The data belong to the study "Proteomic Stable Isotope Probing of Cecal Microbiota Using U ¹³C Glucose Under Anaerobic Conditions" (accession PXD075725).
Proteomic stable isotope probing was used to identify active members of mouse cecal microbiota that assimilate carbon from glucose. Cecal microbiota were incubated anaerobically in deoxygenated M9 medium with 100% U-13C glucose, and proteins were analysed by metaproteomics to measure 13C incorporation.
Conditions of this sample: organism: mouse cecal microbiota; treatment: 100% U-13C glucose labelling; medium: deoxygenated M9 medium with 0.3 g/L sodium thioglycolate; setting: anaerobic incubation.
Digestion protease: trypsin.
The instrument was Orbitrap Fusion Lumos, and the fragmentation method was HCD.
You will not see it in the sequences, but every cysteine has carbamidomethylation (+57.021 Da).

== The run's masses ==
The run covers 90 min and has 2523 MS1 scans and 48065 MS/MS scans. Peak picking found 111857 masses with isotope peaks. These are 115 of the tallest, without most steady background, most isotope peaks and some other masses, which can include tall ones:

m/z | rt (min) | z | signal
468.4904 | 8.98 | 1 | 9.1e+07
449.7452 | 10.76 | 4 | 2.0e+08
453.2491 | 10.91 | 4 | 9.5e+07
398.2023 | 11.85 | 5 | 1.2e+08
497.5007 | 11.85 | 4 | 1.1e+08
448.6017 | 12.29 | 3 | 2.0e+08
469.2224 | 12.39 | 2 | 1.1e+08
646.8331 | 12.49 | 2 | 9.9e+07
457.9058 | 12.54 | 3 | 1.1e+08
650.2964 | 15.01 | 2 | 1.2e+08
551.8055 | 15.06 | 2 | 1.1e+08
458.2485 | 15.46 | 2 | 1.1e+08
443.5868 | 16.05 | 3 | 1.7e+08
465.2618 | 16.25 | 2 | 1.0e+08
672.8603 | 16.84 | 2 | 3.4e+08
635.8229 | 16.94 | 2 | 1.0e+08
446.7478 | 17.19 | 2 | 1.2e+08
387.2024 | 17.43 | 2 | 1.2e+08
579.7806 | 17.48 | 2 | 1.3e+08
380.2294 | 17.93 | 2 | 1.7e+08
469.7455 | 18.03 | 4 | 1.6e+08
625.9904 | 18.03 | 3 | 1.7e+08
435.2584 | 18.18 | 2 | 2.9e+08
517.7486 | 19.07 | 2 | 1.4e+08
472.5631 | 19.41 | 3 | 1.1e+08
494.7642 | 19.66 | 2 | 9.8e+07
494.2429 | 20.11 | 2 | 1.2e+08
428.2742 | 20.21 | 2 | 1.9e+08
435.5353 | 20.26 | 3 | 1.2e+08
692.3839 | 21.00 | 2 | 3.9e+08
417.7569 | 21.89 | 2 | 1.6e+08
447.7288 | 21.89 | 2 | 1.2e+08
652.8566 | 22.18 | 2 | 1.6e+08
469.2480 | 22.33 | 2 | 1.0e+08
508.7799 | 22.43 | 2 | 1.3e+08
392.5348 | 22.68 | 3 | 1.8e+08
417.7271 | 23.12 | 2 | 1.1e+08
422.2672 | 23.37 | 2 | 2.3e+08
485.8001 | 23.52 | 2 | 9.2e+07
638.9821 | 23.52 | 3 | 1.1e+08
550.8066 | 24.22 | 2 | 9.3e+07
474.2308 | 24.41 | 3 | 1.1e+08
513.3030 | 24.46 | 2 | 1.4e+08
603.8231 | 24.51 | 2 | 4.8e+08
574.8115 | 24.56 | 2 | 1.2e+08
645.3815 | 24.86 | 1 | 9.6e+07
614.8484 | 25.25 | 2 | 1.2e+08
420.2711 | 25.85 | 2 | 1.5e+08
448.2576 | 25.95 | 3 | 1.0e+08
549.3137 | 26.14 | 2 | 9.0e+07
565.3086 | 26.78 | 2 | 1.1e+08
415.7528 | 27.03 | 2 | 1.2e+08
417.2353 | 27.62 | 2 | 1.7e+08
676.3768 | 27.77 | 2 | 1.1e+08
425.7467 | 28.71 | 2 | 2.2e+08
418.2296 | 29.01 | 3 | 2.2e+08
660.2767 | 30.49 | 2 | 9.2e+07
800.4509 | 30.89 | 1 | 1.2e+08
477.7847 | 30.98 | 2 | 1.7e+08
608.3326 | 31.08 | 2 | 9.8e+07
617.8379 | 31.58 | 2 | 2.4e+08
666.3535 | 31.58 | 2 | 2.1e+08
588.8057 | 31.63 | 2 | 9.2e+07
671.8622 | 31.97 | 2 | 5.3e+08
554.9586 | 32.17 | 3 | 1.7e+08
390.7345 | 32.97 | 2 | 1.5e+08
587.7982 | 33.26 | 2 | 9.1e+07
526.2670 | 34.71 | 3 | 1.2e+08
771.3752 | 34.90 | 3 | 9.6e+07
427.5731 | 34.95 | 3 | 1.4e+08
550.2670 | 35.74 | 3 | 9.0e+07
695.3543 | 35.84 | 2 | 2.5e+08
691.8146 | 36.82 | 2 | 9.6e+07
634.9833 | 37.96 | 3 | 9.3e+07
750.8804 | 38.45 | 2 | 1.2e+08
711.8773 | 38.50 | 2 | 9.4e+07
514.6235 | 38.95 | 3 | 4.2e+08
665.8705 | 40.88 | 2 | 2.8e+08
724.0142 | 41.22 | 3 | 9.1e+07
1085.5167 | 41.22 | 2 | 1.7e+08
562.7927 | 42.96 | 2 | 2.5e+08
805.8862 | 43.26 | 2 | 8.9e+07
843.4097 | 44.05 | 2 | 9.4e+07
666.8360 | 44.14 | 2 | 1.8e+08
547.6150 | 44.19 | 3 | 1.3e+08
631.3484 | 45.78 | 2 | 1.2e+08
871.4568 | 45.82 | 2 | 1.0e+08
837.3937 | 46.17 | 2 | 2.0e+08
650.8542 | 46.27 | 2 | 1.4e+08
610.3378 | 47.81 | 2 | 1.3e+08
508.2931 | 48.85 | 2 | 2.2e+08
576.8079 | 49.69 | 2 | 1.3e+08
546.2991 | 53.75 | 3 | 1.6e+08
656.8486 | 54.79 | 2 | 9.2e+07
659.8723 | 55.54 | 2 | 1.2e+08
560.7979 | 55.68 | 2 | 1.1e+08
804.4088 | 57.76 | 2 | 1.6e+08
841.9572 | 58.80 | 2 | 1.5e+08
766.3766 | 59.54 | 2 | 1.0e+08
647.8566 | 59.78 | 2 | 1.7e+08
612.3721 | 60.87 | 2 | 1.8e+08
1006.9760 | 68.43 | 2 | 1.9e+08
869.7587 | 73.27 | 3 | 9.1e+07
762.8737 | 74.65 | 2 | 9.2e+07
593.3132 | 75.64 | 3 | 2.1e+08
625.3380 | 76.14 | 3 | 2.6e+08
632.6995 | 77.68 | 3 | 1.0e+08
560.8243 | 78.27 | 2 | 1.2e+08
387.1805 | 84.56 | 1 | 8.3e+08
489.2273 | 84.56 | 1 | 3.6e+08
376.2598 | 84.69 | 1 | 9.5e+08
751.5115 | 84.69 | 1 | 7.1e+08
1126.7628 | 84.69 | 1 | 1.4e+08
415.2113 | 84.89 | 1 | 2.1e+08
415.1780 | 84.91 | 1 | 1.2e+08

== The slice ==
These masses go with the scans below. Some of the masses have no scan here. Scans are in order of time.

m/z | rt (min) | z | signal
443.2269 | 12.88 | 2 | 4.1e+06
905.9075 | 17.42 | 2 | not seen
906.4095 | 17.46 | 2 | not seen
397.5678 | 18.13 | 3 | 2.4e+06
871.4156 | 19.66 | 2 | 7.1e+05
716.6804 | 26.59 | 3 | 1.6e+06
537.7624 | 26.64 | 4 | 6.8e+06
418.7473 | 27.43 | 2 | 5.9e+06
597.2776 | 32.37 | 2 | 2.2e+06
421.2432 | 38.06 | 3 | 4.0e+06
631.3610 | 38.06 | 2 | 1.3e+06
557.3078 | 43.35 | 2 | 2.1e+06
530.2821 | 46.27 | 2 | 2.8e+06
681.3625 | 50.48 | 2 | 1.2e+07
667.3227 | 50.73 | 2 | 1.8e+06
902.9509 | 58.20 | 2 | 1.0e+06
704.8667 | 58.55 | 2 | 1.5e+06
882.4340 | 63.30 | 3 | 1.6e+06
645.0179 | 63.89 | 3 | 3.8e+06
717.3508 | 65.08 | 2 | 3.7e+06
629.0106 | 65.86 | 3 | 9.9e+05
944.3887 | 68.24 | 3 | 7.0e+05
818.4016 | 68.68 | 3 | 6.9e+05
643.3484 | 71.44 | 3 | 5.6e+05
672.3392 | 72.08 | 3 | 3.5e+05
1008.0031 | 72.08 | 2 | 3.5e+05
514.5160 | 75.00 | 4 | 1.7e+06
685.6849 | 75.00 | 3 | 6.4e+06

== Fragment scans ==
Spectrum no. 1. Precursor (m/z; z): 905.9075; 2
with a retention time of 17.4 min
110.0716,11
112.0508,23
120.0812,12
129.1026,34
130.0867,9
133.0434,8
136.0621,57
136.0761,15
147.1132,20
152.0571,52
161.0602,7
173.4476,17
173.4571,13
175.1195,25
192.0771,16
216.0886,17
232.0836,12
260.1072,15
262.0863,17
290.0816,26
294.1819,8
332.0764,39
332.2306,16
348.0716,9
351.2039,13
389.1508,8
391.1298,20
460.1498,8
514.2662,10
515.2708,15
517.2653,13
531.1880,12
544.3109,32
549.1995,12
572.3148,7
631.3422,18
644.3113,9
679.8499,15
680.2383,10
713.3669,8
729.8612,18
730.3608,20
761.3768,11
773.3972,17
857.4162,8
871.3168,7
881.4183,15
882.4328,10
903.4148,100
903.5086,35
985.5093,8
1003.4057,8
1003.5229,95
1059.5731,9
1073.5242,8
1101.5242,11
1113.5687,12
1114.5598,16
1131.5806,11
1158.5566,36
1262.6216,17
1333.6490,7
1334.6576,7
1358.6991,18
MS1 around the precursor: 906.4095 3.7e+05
Peptide: CETSAMQPQFSPDGKK (near certain, 99%)
Ion assignments: 120.0812 (immonium F); 129.1026 (y1-H2O); 130.0867 (y1-NH3); 133.0434 (a1); 147.1132 (y1); 262.0863 (a2); 290.0816 (b2); 332.2306 (y3); 391.1298 (b3); 460.1498 (b4-H2O); 531.1880 (b5-H2O); 544.3109 (y5); 549.1995 (b5); 631.3422 (y6); 680.2383 (b6); 761.3768 (y14^2+); 985.5093 (y9-H2O); 1003.5229 (y9); 1113.5687 (y10-H2O); 1114.5598 (y10-NH3); 1131.5806 (y10); 1262.6216 (y11); 1333.6490 (y12); 1334.6576 (y12 isotope)

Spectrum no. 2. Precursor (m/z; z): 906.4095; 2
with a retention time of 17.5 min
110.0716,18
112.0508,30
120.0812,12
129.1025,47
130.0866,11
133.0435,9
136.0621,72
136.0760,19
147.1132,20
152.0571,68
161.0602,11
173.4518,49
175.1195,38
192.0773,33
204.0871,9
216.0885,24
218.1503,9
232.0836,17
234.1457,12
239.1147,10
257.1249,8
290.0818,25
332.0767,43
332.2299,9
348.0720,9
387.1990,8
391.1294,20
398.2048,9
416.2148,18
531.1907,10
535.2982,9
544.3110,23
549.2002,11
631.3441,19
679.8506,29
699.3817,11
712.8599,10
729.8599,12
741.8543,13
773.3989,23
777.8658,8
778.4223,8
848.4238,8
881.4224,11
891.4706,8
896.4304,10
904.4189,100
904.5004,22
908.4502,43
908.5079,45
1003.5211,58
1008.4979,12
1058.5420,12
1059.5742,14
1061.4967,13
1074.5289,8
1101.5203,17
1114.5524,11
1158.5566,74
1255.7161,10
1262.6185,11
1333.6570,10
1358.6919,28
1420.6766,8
Peptide: CETSAMQPQFSPDGKK with an M+1 precursor (near certain, 99%)
Ion assignments: 120.0812 (immonium F); 129.1025 (y1-H2O); 130.0866 (y1-NH3); 133.0435 (a1); 147.1132 (y1); 290.0818 (b2); 332.2299 (y3); 391.1294 (b3); 531.1907 (b5-H2O); 544.3110 (y5); 549.2002 (b5); 631.3441 (y6); 778.4223 (y7); 1003.5211 (y9); 1114.5524 (y10-NH3); 1262.6185 (y11); 1333.6570 (y12); 1420.6766 (y13)

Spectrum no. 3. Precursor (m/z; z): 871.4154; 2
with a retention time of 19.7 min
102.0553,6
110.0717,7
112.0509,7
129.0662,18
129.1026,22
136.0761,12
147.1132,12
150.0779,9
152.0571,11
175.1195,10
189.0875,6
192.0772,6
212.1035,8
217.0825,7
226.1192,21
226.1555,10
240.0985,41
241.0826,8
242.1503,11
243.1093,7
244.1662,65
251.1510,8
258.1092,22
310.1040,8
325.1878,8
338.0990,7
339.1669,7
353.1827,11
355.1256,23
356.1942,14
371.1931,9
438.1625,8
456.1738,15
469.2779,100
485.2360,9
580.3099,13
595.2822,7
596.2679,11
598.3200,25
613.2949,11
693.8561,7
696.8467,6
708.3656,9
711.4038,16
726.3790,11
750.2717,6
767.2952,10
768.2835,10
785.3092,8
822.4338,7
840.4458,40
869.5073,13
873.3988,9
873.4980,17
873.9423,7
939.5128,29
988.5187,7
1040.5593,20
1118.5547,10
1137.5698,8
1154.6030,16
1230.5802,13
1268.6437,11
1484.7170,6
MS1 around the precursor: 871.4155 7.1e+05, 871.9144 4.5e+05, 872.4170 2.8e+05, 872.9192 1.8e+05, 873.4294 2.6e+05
Peptide: EQDTNNTVELEPQPK (near certain, 99%)
Ion assignments: 102.0553 (a1); 129.1026 (y1-H2O); 147.1132 (y1); 189.0875 (int DT-CO); 217.0825 (int DT); 226.1192 (int PQ); 226.1555 (y2-H2O); 240.0985 (b2-H2O); 241.0826 (b2-NH3); 244.1662 (y2); 258.1092 (b2); 355.1256 (b3-H2O); 456.1738 (b4-H2O); 469.2779 (y4); 580.3099 (y5-H2O); 598.3200 (y5); 711.4038 (y6); 785.3092 (b7-H2O); 822.4338 (y7-H2O); 840.4458 (y7); 939.5128 (y8); 1040.5593 (y9); 1137.5698 (y10-NH3); 1154.6030 (y10); 1268.6437 (y11); 1484.7170 (y13)

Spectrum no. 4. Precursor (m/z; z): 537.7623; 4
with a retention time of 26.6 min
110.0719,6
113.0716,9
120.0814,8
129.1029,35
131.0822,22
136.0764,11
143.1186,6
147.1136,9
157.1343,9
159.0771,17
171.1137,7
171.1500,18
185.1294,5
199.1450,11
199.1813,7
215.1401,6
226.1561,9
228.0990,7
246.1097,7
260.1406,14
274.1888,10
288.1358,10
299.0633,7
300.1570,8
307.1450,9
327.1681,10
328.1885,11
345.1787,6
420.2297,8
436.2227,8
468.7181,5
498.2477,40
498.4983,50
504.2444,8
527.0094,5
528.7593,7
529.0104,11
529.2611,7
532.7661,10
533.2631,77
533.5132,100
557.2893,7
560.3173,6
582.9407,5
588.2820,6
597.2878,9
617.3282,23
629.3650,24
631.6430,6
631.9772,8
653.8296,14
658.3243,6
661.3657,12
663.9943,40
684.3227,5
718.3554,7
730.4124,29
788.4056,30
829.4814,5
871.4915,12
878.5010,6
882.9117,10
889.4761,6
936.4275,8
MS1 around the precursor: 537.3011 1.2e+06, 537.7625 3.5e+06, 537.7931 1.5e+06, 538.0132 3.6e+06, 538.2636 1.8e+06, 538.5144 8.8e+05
Peptide: GTPKEEAELEKSYEHLCK (near certain, 99%)
Ion assignments: 110.0719 (immonium H); 129.1029 (y1-H2O); 131.0822 (a2); 136.0764 (immonium Y); 147.1136 (y1); 159.0771 (b2); 226.1561 (int PK); 307.1450 (y2); 327.1681 (int EKS-H2O); 345.1787 (int EKS); 420.2297 (y3); 436.2227 (y10^3+); 468.7181 (y7^2+); 498.2477 (y16^4+); 498.4983 (y16^4+ isotope); 532.7661 (y8^2+); 533.2631 (p-H2O^4+); 533.5132 (p-NH3^4+); 557.2893 (y4); 588.2820 (y9-H2O^2+); 597.2878 (y9^2+); 631.6430 (y15^3+); 631.9772 (y15^3+ isotope); 653.8296 (y10^2+); 663.9943 (y16^3+); 684.3227 (int PKEEAE); 718.3554 (y11^2+); 882.9117 (y14^2+); 936.4275 (y7)

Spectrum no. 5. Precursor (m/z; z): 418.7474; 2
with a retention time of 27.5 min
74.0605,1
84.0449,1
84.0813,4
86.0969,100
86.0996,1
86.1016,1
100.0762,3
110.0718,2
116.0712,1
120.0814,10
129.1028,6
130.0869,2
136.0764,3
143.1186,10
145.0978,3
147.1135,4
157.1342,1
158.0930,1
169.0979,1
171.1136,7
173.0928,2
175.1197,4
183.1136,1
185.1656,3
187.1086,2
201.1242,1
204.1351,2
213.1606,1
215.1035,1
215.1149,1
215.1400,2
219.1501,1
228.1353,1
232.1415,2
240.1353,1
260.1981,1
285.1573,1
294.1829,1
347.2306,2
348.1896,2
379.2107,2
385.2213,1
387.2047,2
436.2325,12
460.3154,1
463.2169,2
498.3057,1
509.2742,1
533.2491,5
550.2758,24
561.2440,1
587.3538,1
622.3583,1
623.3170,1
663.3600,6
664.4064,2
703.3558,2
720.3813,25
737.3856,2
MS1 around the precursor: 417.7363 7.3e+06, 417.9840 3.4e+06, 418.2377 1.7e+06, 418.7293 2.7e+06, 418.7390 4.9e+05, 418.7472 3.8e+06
Peptide: ATGFISIK (near certain, 99%)
Ion assignments: 74.0605 (immonium T); 84.0813 (immonium K-NH3); 86.0969 (immonium L/I); 120.0814 (immonium F); 129.1028 (y1-H2O); 130.0869 (y1-NH3); 145.0978 (a2); 147.1135 (y1); 173.0928 (b2); 183.1136 (int IS-H2O); 201.1242 (int IS); 260.1981 (y2); 347.2306 (y3); 460.3154 (y4); 664.4064 (y6)

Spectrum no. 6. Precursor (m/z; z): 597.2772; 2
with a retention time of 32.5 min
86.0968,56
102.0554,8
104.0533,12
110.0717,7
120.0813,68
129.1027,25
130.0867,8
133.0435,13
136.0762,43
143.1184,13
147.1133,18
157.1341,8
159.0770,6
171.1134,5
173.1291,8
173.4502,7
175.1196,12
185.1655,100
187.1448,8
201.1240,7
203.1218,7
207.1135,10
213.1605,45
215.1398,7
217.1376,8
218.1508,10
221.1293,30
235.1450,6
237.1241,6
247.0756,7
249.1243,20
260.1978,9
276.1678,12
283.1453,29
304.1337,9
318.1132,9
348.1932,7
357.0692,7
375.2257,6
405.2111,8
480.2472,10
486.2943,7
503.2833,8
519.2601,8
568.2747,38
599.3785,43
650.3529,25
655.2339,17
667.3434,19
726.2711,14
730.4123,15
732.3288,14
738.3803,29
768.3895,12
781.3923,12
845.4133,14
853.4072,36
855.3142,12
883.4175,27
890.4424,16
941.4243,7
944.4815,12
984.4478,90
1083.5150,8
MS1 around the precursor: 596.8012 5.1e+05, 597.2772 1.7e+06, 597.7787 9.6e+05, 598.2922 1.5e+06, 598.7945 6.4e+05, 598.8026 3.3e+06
Peptide: FYDSIYTER (near certain, 99%)
Ion assignments: 86.0968 (immonium L/I); 102.0554 (immonium E); 120.0813 (immonium F); 136.0762 (immonium Y); 175.1196 (y1); 283.1453 (a2); 405.2111 (y3); 568.2747 (y4); 768.3895 (y6); 883.4175 (y7)

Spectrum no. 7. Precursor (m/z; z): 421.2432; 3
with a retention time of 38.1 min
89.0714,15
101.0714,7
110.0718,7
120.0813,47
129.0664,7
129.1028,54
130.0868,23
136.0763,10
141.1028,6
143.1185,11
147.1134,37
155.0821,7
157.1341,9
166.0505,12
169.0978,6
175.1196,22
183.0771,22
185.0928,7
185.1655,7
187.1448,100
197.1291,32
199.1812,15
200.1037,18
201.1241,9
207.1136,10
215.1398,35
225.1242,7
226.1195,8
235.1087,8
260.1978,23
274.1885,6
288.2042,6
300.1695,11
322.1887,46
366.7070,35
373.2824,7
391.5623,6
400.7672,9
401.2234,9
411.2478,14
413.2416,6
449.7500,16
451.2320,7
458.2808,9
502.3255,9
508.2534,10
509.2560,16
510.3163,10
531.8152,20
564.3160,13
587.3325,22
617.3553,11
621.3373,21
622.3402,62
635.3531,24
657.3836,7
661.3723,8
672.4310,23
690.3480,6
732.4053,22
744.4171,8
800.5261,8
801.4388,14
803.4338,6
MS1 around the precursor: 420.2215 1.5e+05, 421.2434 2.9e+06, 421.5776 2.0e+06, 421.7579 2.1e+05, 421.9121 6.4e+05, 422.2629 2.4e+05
Peptide: AQFDKGLEILK (near certain, 99%)
Ion assignments: 101.0714 (immonium Q); 120.0813 (immonium F); 129.1028 (y1-H2O); 130.0868 (y1-NH3); 147.1134 (y1); 183.0771 (b2-NH3); 187.1448 (y3^2+); 200.1037 (b2); 260.1978 (y2); 373.2824 (y3); 400.7672 (y7^2+); 413.2416 (int GLEI); 458.2808 (y8^2+); 502.3255 (y4); 531.8152 (y9^2+); 587.3325 (y10-NH3^2+); 672.4310 (y6); 800.5261 (y7)

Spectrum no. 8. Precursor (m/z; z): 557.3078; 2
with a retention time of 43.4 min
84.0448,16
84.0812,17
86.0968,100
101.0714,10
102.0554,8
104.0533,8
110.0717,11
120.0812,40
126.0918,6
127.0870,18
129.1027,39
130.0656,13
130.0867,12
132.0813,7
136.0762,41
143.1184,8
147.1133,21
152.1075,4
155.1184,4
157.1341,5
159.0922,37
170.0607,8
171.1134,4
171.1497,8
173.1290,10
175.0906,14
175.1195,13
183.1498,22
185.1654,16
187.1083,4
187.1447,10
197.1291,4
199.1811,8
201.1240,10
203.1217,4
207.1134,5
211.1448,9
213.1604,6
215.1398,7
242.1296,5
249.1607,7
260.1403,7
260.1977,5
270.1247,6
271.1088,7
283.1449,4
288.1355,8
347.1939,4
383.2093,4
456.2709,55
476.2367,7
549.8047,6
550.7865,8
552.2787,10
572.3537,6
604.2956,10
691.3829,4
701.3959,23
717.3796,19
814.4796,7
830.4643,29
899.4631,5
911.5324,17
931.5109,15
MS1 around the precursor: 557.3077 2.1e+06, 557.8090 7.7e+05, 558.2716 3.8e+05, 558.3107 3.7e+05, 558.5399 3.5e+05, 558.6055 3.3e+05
Peptide: AMPIENLVAR (near certain, 99%)
Ion assignments: 84.0448 (immonium E-H2O); 86.0968 (immonium L/I); 102.0554 (immonium E); 104.0533 (immonium M); 175.0906 (a2); 175.1195 (y1); 456.2709 (y8^2+); 572.3537 (y5); 701.3959 (y6); 814.4796 (y7); 911.5324 (y8)

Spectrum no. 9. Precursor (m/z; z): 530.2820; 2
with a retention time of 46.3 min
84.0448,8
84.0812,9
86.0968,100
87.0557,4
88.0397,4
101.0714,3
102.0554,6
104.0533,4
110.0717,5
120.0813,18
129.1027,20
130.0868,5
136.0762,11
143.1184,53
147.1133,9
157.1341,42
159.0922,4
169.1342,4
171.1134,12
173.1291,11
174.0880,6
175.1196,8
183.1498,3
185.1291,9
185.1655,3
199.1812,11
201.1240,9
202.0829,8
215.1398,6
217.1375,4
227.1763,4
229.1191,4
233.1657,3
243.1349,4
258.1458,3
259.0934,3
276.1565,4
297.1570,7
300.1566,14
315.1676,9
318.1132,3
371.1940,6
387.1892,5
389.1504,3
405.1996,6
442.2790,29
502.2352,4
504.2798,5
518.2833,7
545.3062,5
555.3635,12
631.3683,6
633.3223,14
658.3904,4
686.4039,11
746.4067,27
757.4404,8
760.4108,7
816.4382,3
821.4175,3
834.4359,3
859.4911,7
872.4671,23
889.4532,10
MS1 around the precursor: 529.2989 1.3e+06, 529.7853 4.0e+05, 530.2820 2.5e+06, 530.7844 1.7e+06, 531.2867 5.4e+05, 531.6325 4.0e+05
Peptide: GLEELIEEK (near certain, 99%)
Ion assignments: 84.0448 (immonium E-H2O); 84.0812 (immonium K-NH3); 86.0968 (immonium L/I); 102.0554 (immonium E); 129.1027 (y1-H2O); 130.0868 (y1-NH3); 143.1184 (a2); 147.1133 (y1); 171.1134 (b2); 258.1458 (y2-H2O); 276.1565 (y2); 300.1566 (b3); 387.1892 (y3-H2O); 405.1996 (y3); 518.2833 (y4); 631.3683 (y5); 760.4108 (y6); 889.4532 (y7)

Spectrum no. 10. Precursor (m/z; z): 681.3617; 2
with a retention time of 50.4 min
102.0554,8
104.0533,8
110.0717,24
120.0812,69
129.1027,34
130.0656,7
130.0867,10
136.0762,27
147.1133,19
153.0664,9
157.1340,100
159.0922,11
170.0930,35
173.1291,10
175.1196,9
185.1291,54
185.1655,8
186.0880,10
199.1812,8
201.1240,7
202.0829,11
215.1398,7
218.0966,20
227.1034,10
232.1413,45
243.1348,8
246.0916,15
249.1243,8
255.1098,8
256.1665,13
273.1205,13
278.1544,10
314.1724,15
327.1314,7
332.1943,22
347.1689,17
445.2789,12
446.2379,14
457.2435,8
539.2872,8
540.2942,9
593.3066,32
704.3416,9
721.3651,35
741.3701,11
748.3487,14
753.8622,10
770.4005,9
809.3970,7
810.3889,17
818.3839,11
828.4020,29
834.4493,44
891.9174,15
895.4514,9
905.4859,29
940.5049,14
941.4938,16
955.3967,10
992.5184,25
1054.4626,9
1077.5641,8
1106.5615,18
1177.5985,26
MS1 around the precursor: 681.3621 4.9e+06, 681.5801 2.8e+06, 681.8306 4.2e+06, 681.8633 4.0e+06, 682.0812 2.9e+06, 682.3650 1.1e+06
Peptide: AIANSALQFVDGR (near certain, 99%)
Ion assignments: 120.0812 (immonium F); 157.1340 (a2); 175.1196 (y1); 185.1291 (b2); 186.0880 (int AN); 202.0829 (int NS); 232.1413 (y2); 255.1098 (int ANS-H2O); 256.1665 (b3); 273.1205 (int ANS); 347.1689 (y3); 446.2379 (y4); 457.2435 (b5); 593.3066 (y5); 704.3416 (y6-NH3); 721.3651 (y6); 834.4493 (y7); 905.4859 (y8); 992.5184 (y9); 1106.5615 (y10); 1177.5985 (y11)

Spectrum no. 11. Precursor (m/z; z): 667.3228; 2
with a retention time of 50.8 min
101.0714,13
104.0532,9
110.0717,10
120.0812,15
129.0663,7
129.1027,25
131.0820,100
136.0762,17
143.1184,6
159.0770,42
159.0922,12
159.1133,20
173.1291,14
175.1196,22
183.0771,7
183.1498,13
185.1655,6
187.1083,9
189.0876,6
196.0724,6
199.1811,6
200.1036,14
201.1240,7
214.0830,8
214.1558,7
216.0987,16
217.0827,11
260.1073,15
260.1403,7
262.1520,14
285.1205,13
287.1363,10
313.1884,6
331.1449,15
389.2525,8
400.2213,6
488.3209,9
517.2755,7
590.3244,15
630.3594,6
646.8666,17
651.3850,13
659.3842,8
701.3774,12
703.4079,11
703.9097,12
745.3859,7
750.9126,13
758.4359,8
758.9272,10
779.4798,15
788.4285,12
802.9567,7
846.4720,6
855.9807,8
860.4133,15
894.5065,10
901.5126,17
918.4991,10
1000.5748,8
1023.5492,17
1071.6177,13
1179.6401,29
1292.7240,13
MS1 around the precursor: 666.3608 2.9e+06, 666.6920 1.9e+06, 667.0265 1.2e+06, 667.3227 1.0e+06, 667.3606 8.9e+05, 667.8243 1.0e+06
Peptide: SVTWDDIVNER (very likely, 90%)
Ion assignments: 159.0922 (immonium W); 159.1133 (a2); 175.1196 (y1); 187.1083 (b2); 287.1363 (y2-NH3); 517.2755 (y4); 630.3594 (y5); 745.3859 (y6); 860.4133 (y7)

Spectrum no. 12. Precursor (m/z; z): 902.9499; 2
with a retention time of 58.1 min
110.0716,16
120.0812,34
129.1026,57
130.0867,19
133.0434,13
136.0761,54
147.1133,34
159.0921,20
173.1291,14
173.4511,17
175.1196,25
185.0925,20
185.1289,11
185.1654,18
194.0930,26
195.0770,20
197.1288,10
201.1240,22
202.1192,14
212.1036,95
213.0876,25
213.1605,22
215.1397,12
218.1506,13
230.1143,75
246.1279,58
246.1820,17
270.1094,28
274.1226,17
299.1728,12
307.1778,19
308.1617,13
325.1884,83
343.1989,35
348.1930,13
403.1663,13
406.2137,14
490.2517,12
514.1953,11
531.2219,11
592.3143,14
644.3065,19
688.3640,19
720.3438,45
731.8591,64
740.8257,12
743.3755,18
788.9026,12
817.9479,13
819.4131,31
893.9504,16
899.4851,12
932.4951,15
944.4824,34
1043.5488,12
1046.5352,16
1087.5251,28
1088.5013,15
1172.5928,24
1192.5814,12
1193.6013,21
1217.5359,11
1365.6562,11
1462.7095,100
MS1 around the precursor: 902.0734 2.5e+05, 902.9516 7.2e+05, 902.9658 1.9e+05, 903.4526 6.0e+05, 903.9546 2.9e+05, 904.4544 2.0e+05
Peptide: QTIPGDFNLVTEDEVK (near certain, 99%)
Ion assignments: 120.0812 (immonium F); 129.1026 (y1-H2O); 130.0867 (y1-NH3); 147.1133 (y1); 173.1291 (int VT-CO); 185.1654 (int LV-CO); 197.1288 (int TI-H2O); 201.1240 (int VT); 202.1192 (a2); 212.1036 (b2-H2O); 213.0876 (b2-NH3); 213.1605 (int LV); 215.1397 (int TI); 230.1143 (b2); 246.1820 (y2); 270.1094 (int PGD); 325.1884 (b3-H2O); 343.1989 (b3); 490.2517 (y4); 531.2219 (int PGDFN); 644.3065 (int PGDFNL); 720.3438 (y6); 731.8591 (y13^2+); 819.4131 (y7); 893.9504 (p-H2O^2+); 932.4951 (y8); 1046.5352 (y9); 1193.6013 (y10); 1365.6562 (y12); 1462.7095 (y13)

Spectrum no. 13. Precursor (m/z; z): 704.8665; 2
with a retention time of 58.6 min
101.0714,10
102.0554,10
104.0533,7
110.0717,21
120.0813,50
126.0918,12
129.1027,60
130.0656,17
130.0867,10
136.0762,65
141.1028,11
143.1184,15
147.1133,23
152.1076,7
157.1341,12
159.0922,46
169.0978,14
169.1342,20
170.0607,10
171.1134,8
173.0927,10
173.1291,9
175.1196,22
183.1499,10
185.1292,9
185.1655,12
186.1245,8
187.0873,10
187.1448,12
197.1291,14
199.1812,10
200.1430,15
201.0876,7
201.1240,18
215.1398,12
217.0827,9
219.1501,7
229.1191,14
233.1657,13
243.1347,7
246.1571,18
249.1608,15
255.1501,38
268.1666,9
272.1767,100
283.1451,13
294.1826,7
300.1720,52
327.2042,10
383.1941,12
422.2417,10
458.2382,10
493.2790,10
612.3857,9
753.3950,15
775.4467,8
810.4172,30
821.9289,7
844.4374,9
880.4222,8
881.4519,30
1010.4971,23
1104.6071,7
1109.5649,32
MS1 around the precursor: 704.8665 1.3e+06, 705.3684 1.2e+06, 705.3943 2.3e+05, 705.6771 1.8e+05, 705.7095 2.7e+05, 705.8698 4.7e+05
Peptide: WLVEAGPYAQFK (near certain, 99%)
Ion assignments: 101.0714 (immonium Q); 102.0554 (immonium E); 120.0813 (immonium F); 129.1027 (y1-H2O); 130.0867 (y1-NH3); 136.0762 (immonium Y); 147.1133 (y1); 159.0922 (immonium W); 173.0927 (int EA-CO); 201.0876 (int EA); 201.1240 (int VE-CO); 229.1191 (int VE); 272.1767 (a2); 294.1826 (y2); 300.1720 (b2); 422.2417 (y3); 493.2790 (y4); 753.3950 (b7); 810.4172 (y7); 881.4519 (y8); 1010.4971 (y9); 1109.5649 (y10)

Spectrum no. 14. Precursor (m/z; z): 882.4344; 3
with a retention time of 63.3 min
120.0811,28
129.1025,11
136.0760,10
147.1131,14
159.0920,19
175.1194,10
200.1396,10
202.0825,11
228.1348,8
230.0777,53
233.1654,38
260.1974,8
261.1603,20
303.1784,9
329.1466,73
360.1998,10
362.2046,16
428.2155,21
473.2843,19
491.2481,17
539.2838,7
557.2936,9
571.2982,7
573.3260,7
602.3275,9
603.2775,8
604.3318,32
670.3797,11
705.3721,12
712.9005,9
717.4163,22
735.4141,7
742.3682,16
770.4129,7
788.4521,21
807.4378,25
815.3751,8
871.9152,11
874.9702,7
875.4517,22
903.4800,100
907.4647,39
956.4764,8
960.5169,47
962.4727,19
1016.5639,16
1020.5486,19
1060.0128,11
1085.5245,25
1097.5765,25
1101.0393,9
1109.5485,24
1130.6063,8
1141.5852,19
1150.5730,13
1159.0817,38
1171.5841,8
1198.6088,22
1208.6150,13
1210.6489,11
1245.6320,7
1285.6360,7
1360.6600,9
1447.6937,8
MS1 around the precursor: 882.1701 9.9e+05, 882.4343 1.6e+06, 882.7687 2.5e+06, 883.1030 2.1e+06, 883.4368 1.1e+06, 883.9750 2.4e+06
Peptide: NDVVVDRGTELSDDNIDAIIESGAK (near certain, 99%)
Ion assignments: 129.1025 (y1-H2O); 147.1131 (y1); 200.1396 (y2-H2O); 202.0825 (a2); 228.1348 (int NI); 230.0777 (b2); 329.1466 (b3); 362.2046 (y4); 428.2155 (b4); 491.2481 (y5); 557.2936 (y11-NH3^2+); 604.3318 (y6); 717.4163 (y7); 788.4521 (y8); 815.3751 (b15^2+); 871.9152 (b16^2+); 903.4800 (y9); 956.4764 (b9); 1016.5639 (y10); 1060.0128 (y20^2+); 1085.5245 (b10); 1101.0393 (y21-NH3^2+); 1109.5485 (y21^2+); 1130.6063 (y11); 1150.5730 (y22-NH3^2+); 1159.0817 (y22^2+); 1198.6088 (b11); 1208.6150 (y23^2+); 1245.6320 (y12); 1285.6360 (b12); 1360.6600 (y13); 1447.6937 (y14)
Further peaks fit a co-eluting peptide: TGEYHTLTGNMSGCLIGDYVIGQR/3 at m/z 881.42, with 175.1194 (y1); 303.1784 (y2); 360.1998 (y3); 473.2843 (y4); 735.4141 (y6); 907.4647 (y8); 1020.5486 (y9)

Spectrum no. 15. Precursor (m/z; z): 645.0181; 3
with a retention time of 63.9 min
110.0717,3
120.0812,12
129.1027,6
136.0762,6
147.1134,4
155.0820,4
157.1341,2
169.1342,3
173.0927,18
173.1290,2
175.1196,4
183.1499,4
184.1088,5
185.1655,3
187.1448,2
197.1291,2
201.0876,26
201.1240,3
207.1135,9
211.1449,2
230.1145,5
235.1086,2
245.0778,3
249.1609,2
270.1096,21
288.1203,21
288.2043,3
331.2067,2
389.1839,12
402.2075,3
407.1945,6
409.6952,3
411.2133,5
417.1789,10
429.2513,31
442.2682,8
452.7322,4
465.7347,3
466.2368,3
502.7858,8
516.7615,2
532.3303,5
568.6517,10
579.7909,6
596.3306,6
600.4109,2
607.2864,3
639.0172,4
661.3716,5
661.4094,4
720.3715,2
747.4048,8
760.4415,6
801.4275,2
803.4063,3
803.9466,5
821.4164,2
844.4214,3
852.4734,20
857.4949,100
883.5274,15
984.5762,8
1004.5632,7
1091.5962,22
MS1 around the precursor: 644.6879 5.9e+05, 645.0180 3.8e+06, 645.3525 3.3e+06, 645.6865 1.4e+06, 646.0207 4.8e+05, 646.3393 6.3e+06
Peptide: AGTPLSDGHITPADILNIK (very likely, 90%)
Ion assignments: 110.0717 (immonium H); 129.1027 (y1-H2O); 147.1134 (y1); 230.1145 (b3); 409.6952 (b9-H2O^2+); 442.2682 (y8^2+); 466.2368 (b10-H2O^2+); 516.7615 (b11-H2O^2+); 568.6517 (y16^3+); 600.4109 (y5); 639.0172 (p-H2O^3+); 747.4048 (y14^2+); 803.9466 (y15^2+); 852.4734 (y16^2+); 883.5274 (y8); 984.5762 (y9)

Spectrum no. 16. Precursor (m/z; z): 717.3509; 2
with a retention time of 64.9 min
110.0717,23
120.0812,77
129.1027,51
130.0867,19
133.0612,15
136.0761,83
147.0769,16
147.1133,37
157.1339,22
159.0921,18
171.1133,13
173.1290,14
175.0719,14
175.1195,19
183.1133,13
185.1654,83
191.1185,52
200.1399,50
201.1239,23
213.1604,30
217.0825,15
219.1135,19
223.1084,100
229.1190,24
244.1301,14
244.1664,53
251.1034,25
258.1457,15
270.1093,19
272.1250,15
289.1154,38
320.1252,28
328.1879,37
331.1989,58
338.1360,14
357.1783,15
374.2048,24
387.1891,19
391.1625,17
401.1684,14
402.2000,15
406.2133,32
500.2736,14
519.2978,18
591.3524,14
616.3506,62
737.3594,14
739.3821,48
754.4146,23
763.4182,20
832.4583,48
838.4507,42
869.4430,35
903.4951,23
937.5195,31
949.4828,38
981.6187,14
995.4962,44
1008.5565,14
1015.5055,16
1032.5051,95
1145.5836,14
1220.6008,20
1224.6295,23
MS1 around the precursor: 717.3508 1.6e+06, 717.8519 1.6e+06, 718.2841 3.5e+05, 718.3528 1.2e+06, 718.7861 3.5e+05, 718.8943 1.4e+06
Peptide: SSNIYDYFLSPK (near certain, 99%)
Ion assignments: 120.0812 (immonium F); 129.1027 (y1-H2O); 130.0867 (y1-NH3); 136.0761 (immonium Y); 147.0769 (a2); 147.1133 (y1); 175.0719 (b2); 244.1664 (y2); 289.1154 (b3); 331.1989 (y3); 374.2048 (a4); 402.2000 (b4); 591.3524 (y5); 754.4146 (y6); 869.4430 (y7); 1032.5051 (y8); 1145.5836 (y9)

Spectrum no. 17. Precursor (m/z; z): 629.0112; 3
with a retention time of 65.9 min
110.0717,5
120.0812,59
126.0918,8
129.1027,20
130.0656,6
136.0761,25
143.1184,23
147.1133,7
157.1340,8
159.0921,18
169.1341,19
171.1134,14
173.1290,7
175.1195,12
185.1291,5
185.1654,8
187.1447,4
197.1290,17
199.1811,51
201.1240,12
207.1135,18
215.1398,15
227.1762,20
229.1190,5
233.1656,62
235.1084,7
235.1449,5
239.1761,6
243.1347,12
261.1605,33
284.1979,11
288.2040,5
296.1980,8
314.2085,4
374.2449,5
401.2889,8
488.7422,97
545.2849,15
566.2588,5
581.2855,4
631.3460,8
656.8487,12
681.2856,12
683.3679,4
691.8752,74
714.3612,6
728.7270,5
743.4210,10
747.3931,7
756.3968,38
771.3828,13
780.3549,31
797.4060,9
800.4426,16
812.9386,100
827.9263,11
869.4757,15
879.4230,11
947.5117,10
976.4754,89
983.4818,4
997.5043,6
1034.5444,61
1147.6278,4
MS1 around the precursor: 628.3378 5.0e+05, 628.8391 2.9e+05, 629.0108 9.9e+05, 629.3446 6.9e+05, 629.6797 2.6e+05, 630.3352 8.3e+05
Peptide: FLIEPGRDVEVNDLLR (very likely, 90%)
Ion assignments: 120.0812 (immonium F); 175.1195 (y1); 233.1656 (a2); 261.1605 (b2); 288.2040 (y2); 374.2449 (b3); 401.2889 (y3); 683.3679 (y12-NH3^2+); 691.8752 (y12^2+); 747.3931 (y13-H2O^2+); 756.3968 (y13^2+); 812.9386 (y14^2+); 869.4757 (y15^2+)

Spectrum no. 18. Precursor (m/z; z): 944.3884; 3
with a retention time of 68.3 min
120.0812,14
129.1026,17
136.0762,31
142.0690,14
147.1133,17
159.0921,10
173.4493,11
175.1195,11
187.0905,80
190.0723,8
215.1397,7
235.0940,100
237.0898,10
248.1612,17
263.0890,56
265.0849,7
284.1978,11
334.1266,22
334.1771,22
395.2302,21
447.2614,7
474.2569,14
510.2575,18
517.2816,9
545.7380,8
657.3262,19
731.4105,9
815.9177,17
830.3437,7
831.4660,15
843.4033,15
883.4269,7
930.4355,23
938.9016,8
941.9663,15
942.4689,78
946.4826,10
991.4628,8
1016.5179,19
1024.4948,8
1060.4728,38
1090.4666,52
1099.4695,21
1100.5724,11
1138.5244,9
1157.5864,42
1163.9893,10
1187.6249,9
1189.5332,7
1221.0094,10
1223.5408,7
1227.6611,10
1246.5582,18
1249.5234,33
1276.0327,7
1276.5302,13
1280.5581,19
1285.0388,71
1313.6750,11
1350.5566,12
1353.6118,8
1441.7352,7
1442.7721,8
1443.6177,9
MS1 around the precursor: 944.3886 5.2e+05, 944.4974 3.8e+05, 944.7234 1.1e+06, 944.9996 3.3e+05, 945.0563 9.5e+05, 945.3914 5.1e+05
Peptide: MMAGNEGTYHYSNEGVCSWFDFTK (near certain, 99%)
Ion assignments: 120.0812 (immonium F); 129.1026 (y1-H2O); 136.0762 (immonium Y); 147.1133 (y1); 159.0921 (immonium W); 235.0940 (a2); 248.1612 (y2); 263.0890 (b2); 334.1266 (b3); 395.2302 (y3); 510.2575 (y4); 545.7380 (y8^2+); 657.3262 (y5); 843.4033 (y6); 930.4355 (y7); 938.9016 (y15^2+); 1090.4666 (y8); 1099.4695 (y18^2+); 1163.9893 (y19^2+); 1189.5332 (y9); 1221.0094 (y20^2+); 1246.5582 (y10); 1249.5234 (y21^2+); 1276.0327 (y22-H2O^2+); 1276.5302 (y22-NH3^2+); 1285.0388 (y22^2+); 1350.5566 (y23^2+)

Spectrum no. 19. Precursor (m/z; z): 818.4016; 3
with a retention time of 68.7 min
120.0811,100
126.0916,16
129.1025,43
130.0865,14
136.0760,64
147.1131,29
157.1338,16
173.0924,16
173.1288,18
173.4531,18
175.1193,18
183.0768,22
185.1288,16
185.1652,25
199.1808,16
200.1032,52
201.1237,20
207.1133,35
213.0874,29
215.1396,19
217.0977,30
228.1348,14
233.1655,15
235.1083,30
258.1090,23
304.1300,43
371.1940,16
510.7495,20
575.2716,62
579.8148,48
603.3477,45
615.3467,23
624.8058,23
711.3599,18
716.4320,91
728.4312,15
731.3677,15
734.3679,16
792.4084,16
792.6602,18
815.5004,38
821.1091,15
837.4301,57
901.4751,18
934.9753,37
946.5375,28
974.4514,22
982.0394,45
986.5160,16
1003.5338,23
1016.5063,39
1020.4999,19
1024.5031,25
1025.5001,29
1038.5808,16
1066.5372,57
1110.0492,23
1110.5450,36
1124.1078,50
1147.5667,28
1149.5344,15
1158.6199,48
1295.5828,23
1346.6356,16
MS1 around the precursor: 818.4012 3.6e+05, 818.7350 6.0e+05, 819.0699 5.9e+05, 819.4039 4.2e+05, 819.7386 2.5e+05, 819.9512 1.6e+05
Peptide: FSSPEEVKEFDPDMVLNAATVK (very likely, 90%)
Ion assignments: 120.0811 (immonium F); 129.1025 (y1-H2O); 130.0865 (y1-NH3); 147.1131 (y1); 201.1237 (y4-NH3^2+); 207.1133 (a2); 217.0977 (b2-H2O); 235.1083 (b2); 304.1300 (b3-H2O); 579.8148 (y11^2+); 603.3477 (y6); 711.3599 (y19^3+); 716.4320 (y7); 815.5004 (y8); 946.5375 (y9); 1066.5372 (y19^2+); 1110.0492 (y20^2+); 1110.5450 (y20^2+ isotope); 1158.6199 (y11); 1295.5828 (b11)

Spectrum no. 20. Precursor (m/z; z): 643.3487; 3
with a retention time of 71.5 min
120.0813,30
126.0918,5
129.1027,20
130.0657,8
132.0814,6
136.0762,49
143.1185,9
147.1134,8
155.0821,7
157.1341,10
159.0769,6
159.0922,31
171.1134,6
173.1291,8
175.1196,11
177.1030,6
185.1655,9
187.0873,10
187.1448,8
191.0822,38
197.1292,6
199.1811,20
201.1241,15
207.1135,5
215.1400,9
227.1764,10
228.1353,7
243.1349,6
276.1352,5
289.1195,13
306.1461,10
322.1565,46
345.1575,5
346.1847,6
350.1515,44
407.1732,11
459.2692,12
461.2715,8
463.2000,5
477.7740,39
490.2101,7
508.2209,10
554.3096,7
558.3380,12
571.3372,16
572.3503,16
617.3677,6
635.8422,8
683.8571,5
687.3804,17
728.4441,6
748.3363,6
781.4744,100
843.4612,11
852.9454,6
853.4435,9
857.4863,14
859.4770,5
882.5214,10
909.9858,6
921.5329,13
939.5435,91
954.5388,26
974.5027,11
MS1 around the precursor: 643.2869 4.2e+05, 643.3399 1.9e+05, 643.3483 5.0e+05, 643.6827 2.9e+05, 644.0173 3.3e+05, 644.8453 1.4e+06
Peptide: LIKDFPEMPGLEVLNGR (near certain, 99%)
Ion assignments: 120.0813 (immonium F); 175.1196 (y1); 199.1811 (a2); 227.1764 (b2); 346.1847 (y3); 459.2692 (y4); 477.7740 (y9^2+); 558.3380 (y5); 617.3677 (b5); 687.3804 (y6); 843.4612 (b7); 857.4863 (y8); 954.5388 (y9); 974.5027 (b8)

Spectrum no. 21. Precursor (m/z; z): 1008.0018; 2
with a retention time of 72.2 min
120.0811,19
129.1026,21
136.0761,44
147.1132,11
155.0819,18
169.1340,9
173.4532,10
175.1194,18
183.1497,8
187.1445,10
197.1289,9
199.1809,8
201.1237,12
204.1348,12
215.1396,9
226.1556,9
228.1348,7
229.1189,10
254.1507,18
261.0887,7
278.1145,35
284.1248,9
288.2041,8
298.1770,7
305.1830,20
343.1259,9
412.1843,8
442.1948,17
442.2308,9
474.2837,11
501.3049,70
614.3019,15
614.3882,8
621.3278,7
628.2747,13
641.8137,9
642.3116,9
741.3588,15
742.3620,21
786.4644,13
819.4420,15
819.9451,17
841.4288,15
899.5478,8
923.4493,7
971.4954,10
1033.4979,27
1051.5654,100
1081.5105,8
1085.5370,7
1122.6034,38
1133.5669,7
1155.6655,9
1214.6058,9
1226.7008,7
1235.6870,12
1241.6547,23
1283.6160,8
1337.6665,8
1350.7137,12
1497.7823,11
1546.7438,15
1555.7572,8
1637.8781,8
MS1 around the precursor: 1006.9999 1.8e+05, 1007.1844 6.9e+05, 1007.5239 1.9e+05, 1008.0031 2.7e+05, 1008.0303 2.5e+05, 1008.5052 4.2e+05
Peptide: LTDGMFDLAPIVQGPNGNR (near certain, 99%)
Ion assignments: 120.0811 (immonium F); 175.1194 (y1); 187.1445 (a2); 197.1289 (b2-H2O); 215.1396 (b2); 614.3019 (y6); 742.3620 (y7); 841.4288 (y8); 1051.5654 (y10); 1122.6034 (y11); 1235.6870 (y12); 1350.7137 (y13); 1497.7823 (y14)
Further peaks fit a co-eluting peptide: YNVPADQAQQIQALWLR/2 at m/z 1007.53, with 278.1145 (b2); 288.2041 (y2); 474.2837 (y3); 786.4644 (y6); 899.5478 (y7); 1155.6655 (y9); 1226.7008 (y10); 1637.8781 (y14)

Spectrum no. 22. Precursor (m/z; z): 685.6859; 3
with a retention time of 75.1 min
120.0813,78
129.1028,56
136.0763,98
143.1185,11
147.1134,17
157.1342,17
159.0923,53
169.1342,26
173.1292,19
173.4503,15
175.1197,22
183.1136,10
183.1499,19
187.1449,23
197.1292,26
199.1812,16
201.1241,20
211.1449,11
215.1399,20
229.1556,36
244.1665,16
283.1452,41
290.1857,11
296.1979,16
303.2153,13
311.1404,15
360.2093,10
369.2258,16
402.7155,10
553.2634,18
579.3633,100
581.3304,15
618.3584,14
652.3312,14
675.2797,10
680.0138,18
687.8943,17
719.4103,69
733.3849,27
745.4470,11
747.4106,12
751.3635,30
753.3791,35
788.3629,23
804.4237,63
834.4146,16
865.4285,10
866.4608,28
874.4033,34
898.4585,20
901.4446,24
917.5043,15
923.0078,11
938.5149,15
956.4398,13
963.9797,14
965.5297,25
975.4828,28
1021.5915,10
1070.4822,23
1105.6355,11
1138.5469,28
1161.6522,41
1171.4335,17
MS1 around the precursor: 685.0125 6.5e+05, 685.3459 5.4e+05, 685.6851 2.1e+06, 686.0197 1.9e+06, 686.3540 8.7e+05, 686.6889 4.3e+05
Peptide: KMSLSEIADYIADSVEKR (near certain, 99%)
Ion assignments: 136.0763 (immonium Y); 175.1197 (y1); 303.2153 (y2); 402.7155 (y7^2+); 618.3584 (y5); 680.0138 (p-NH3^3+); 733.3849 (y6); 804.4237 (y7); 898.4585 (y16^2+); 917.5043 (y8); 963.9797 (y17^2+); 975.4828 (b9); 1138.5469 (b10)

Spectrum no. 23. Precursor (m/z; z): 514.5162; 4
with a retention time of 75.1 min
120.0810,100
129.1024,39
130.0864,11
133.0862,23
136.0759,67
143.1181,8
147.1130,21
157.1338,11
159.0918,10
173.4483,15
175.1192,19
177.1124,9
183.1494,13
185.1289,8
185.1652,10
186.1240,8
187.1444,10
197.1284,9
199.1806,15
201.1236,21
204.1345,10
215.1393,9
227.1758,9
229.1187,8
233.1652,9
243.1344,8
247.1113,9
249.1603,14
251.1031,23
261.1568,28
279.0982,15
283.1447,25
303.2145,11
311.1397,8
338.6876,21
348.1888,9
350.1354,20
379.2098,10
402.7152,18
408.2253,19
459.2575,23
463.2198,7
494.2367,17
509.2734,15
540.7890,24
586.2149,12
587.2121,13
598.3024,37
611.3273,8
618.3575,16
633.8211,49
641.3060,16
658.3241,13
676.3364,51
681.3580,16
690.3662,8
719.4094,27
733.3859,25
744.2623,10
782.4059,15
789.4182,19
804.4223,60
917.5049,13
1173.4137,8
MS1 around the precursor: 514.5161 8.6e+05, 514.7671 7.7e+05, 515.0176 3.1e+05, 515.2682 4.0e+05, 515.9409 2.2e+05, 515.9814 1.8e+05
Same neutral mass as scan 22, in a different charge state and at about the same time. Recurring here: that scan's y1, y2, y5, y6, y7, y7^2+ and y8.
Peptide: KMSLSEIADYIADSVEKR (near certain, 99%)
Ion assignments: 136.0759 (immonium Y); 175.1192 (y1); 303.2145 (y2); 350.1354 (int ADY); 402.7152 (y7^2+); 459.2575 (y8^2+); 463.2198 (int IADY); 540.7890 (y9^2+); 598.3024 (y10^2+); 618.3575 (y5); 633.8211 (y11^2+); 658.3241 (b6-H2O); 676.3364 (b6); 681.3580 (y12-H2O^2+); 690.3662 (y12^2+); 733.3859 (y6); 789.4182 (b7); 804.4223 (y7); 917.5049 (y8)

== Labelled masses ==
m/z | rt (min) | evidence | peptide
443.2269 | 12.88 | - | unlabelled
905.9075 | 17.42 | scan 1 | CETSAMQPQFSPDGKK
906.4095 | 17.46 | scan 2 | CETSAMQPQFSPDGKK with an M+1 precursor
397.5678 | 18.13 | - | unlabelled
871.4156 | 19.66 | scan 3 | EQDTNNTVELEPQPK
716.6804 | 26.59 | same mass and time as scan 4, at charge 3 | GTPKEEAELEKSYEHLCK
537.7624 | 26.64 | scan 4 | GTPKEEAELEKSYEHLCK
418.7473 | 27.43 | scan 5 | ATGFISIK
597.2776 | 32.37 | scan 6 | FYDSIYTER
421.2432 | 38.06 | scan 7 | AQFDKGLEILK
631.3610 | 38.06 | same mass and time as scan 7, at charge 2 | AQFDKGLEILK
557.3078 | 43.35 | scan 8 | AMPIENLVAR
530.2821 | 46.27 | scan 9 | GLEELIEEK
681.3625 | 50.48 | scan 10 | AIANSALQFVDGR
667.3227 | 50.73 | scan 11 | SVTWDDIVNER
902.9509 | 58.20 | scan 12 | QTIPGDFNLVTEDEVK
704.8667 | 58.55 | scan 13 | WLVEAGPYAQFK
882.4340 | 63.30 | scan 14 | NDVVVDRGTELSDDNIDAIIESGAK
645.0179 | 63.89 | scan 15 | AGTPLSDGHITPADILNIK
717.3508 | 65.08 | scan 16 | SSNIYDYFLSPK
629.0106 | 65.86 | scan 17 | FLIEPGRDVEVNDLLR
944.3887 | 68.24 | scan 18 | MMAGNEGTYHYSNEGVCSWFDFTK
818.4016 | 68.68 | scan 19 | FSSPEEVKEFDPDMVLNAATVK
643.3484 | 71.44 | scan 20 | LIKDFPEMPGLEVLNGR
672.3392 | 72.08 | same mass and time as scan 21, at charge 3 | LTDGMFDLAPIVQGPNGNR
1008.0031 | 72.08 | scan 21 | LTDGMFDLAPIVQGPNGNR
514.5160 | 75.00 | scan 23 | KMSLSEIADYIADSVEKR
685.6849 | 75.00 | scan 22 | KMSLSEIADYIADSVEKR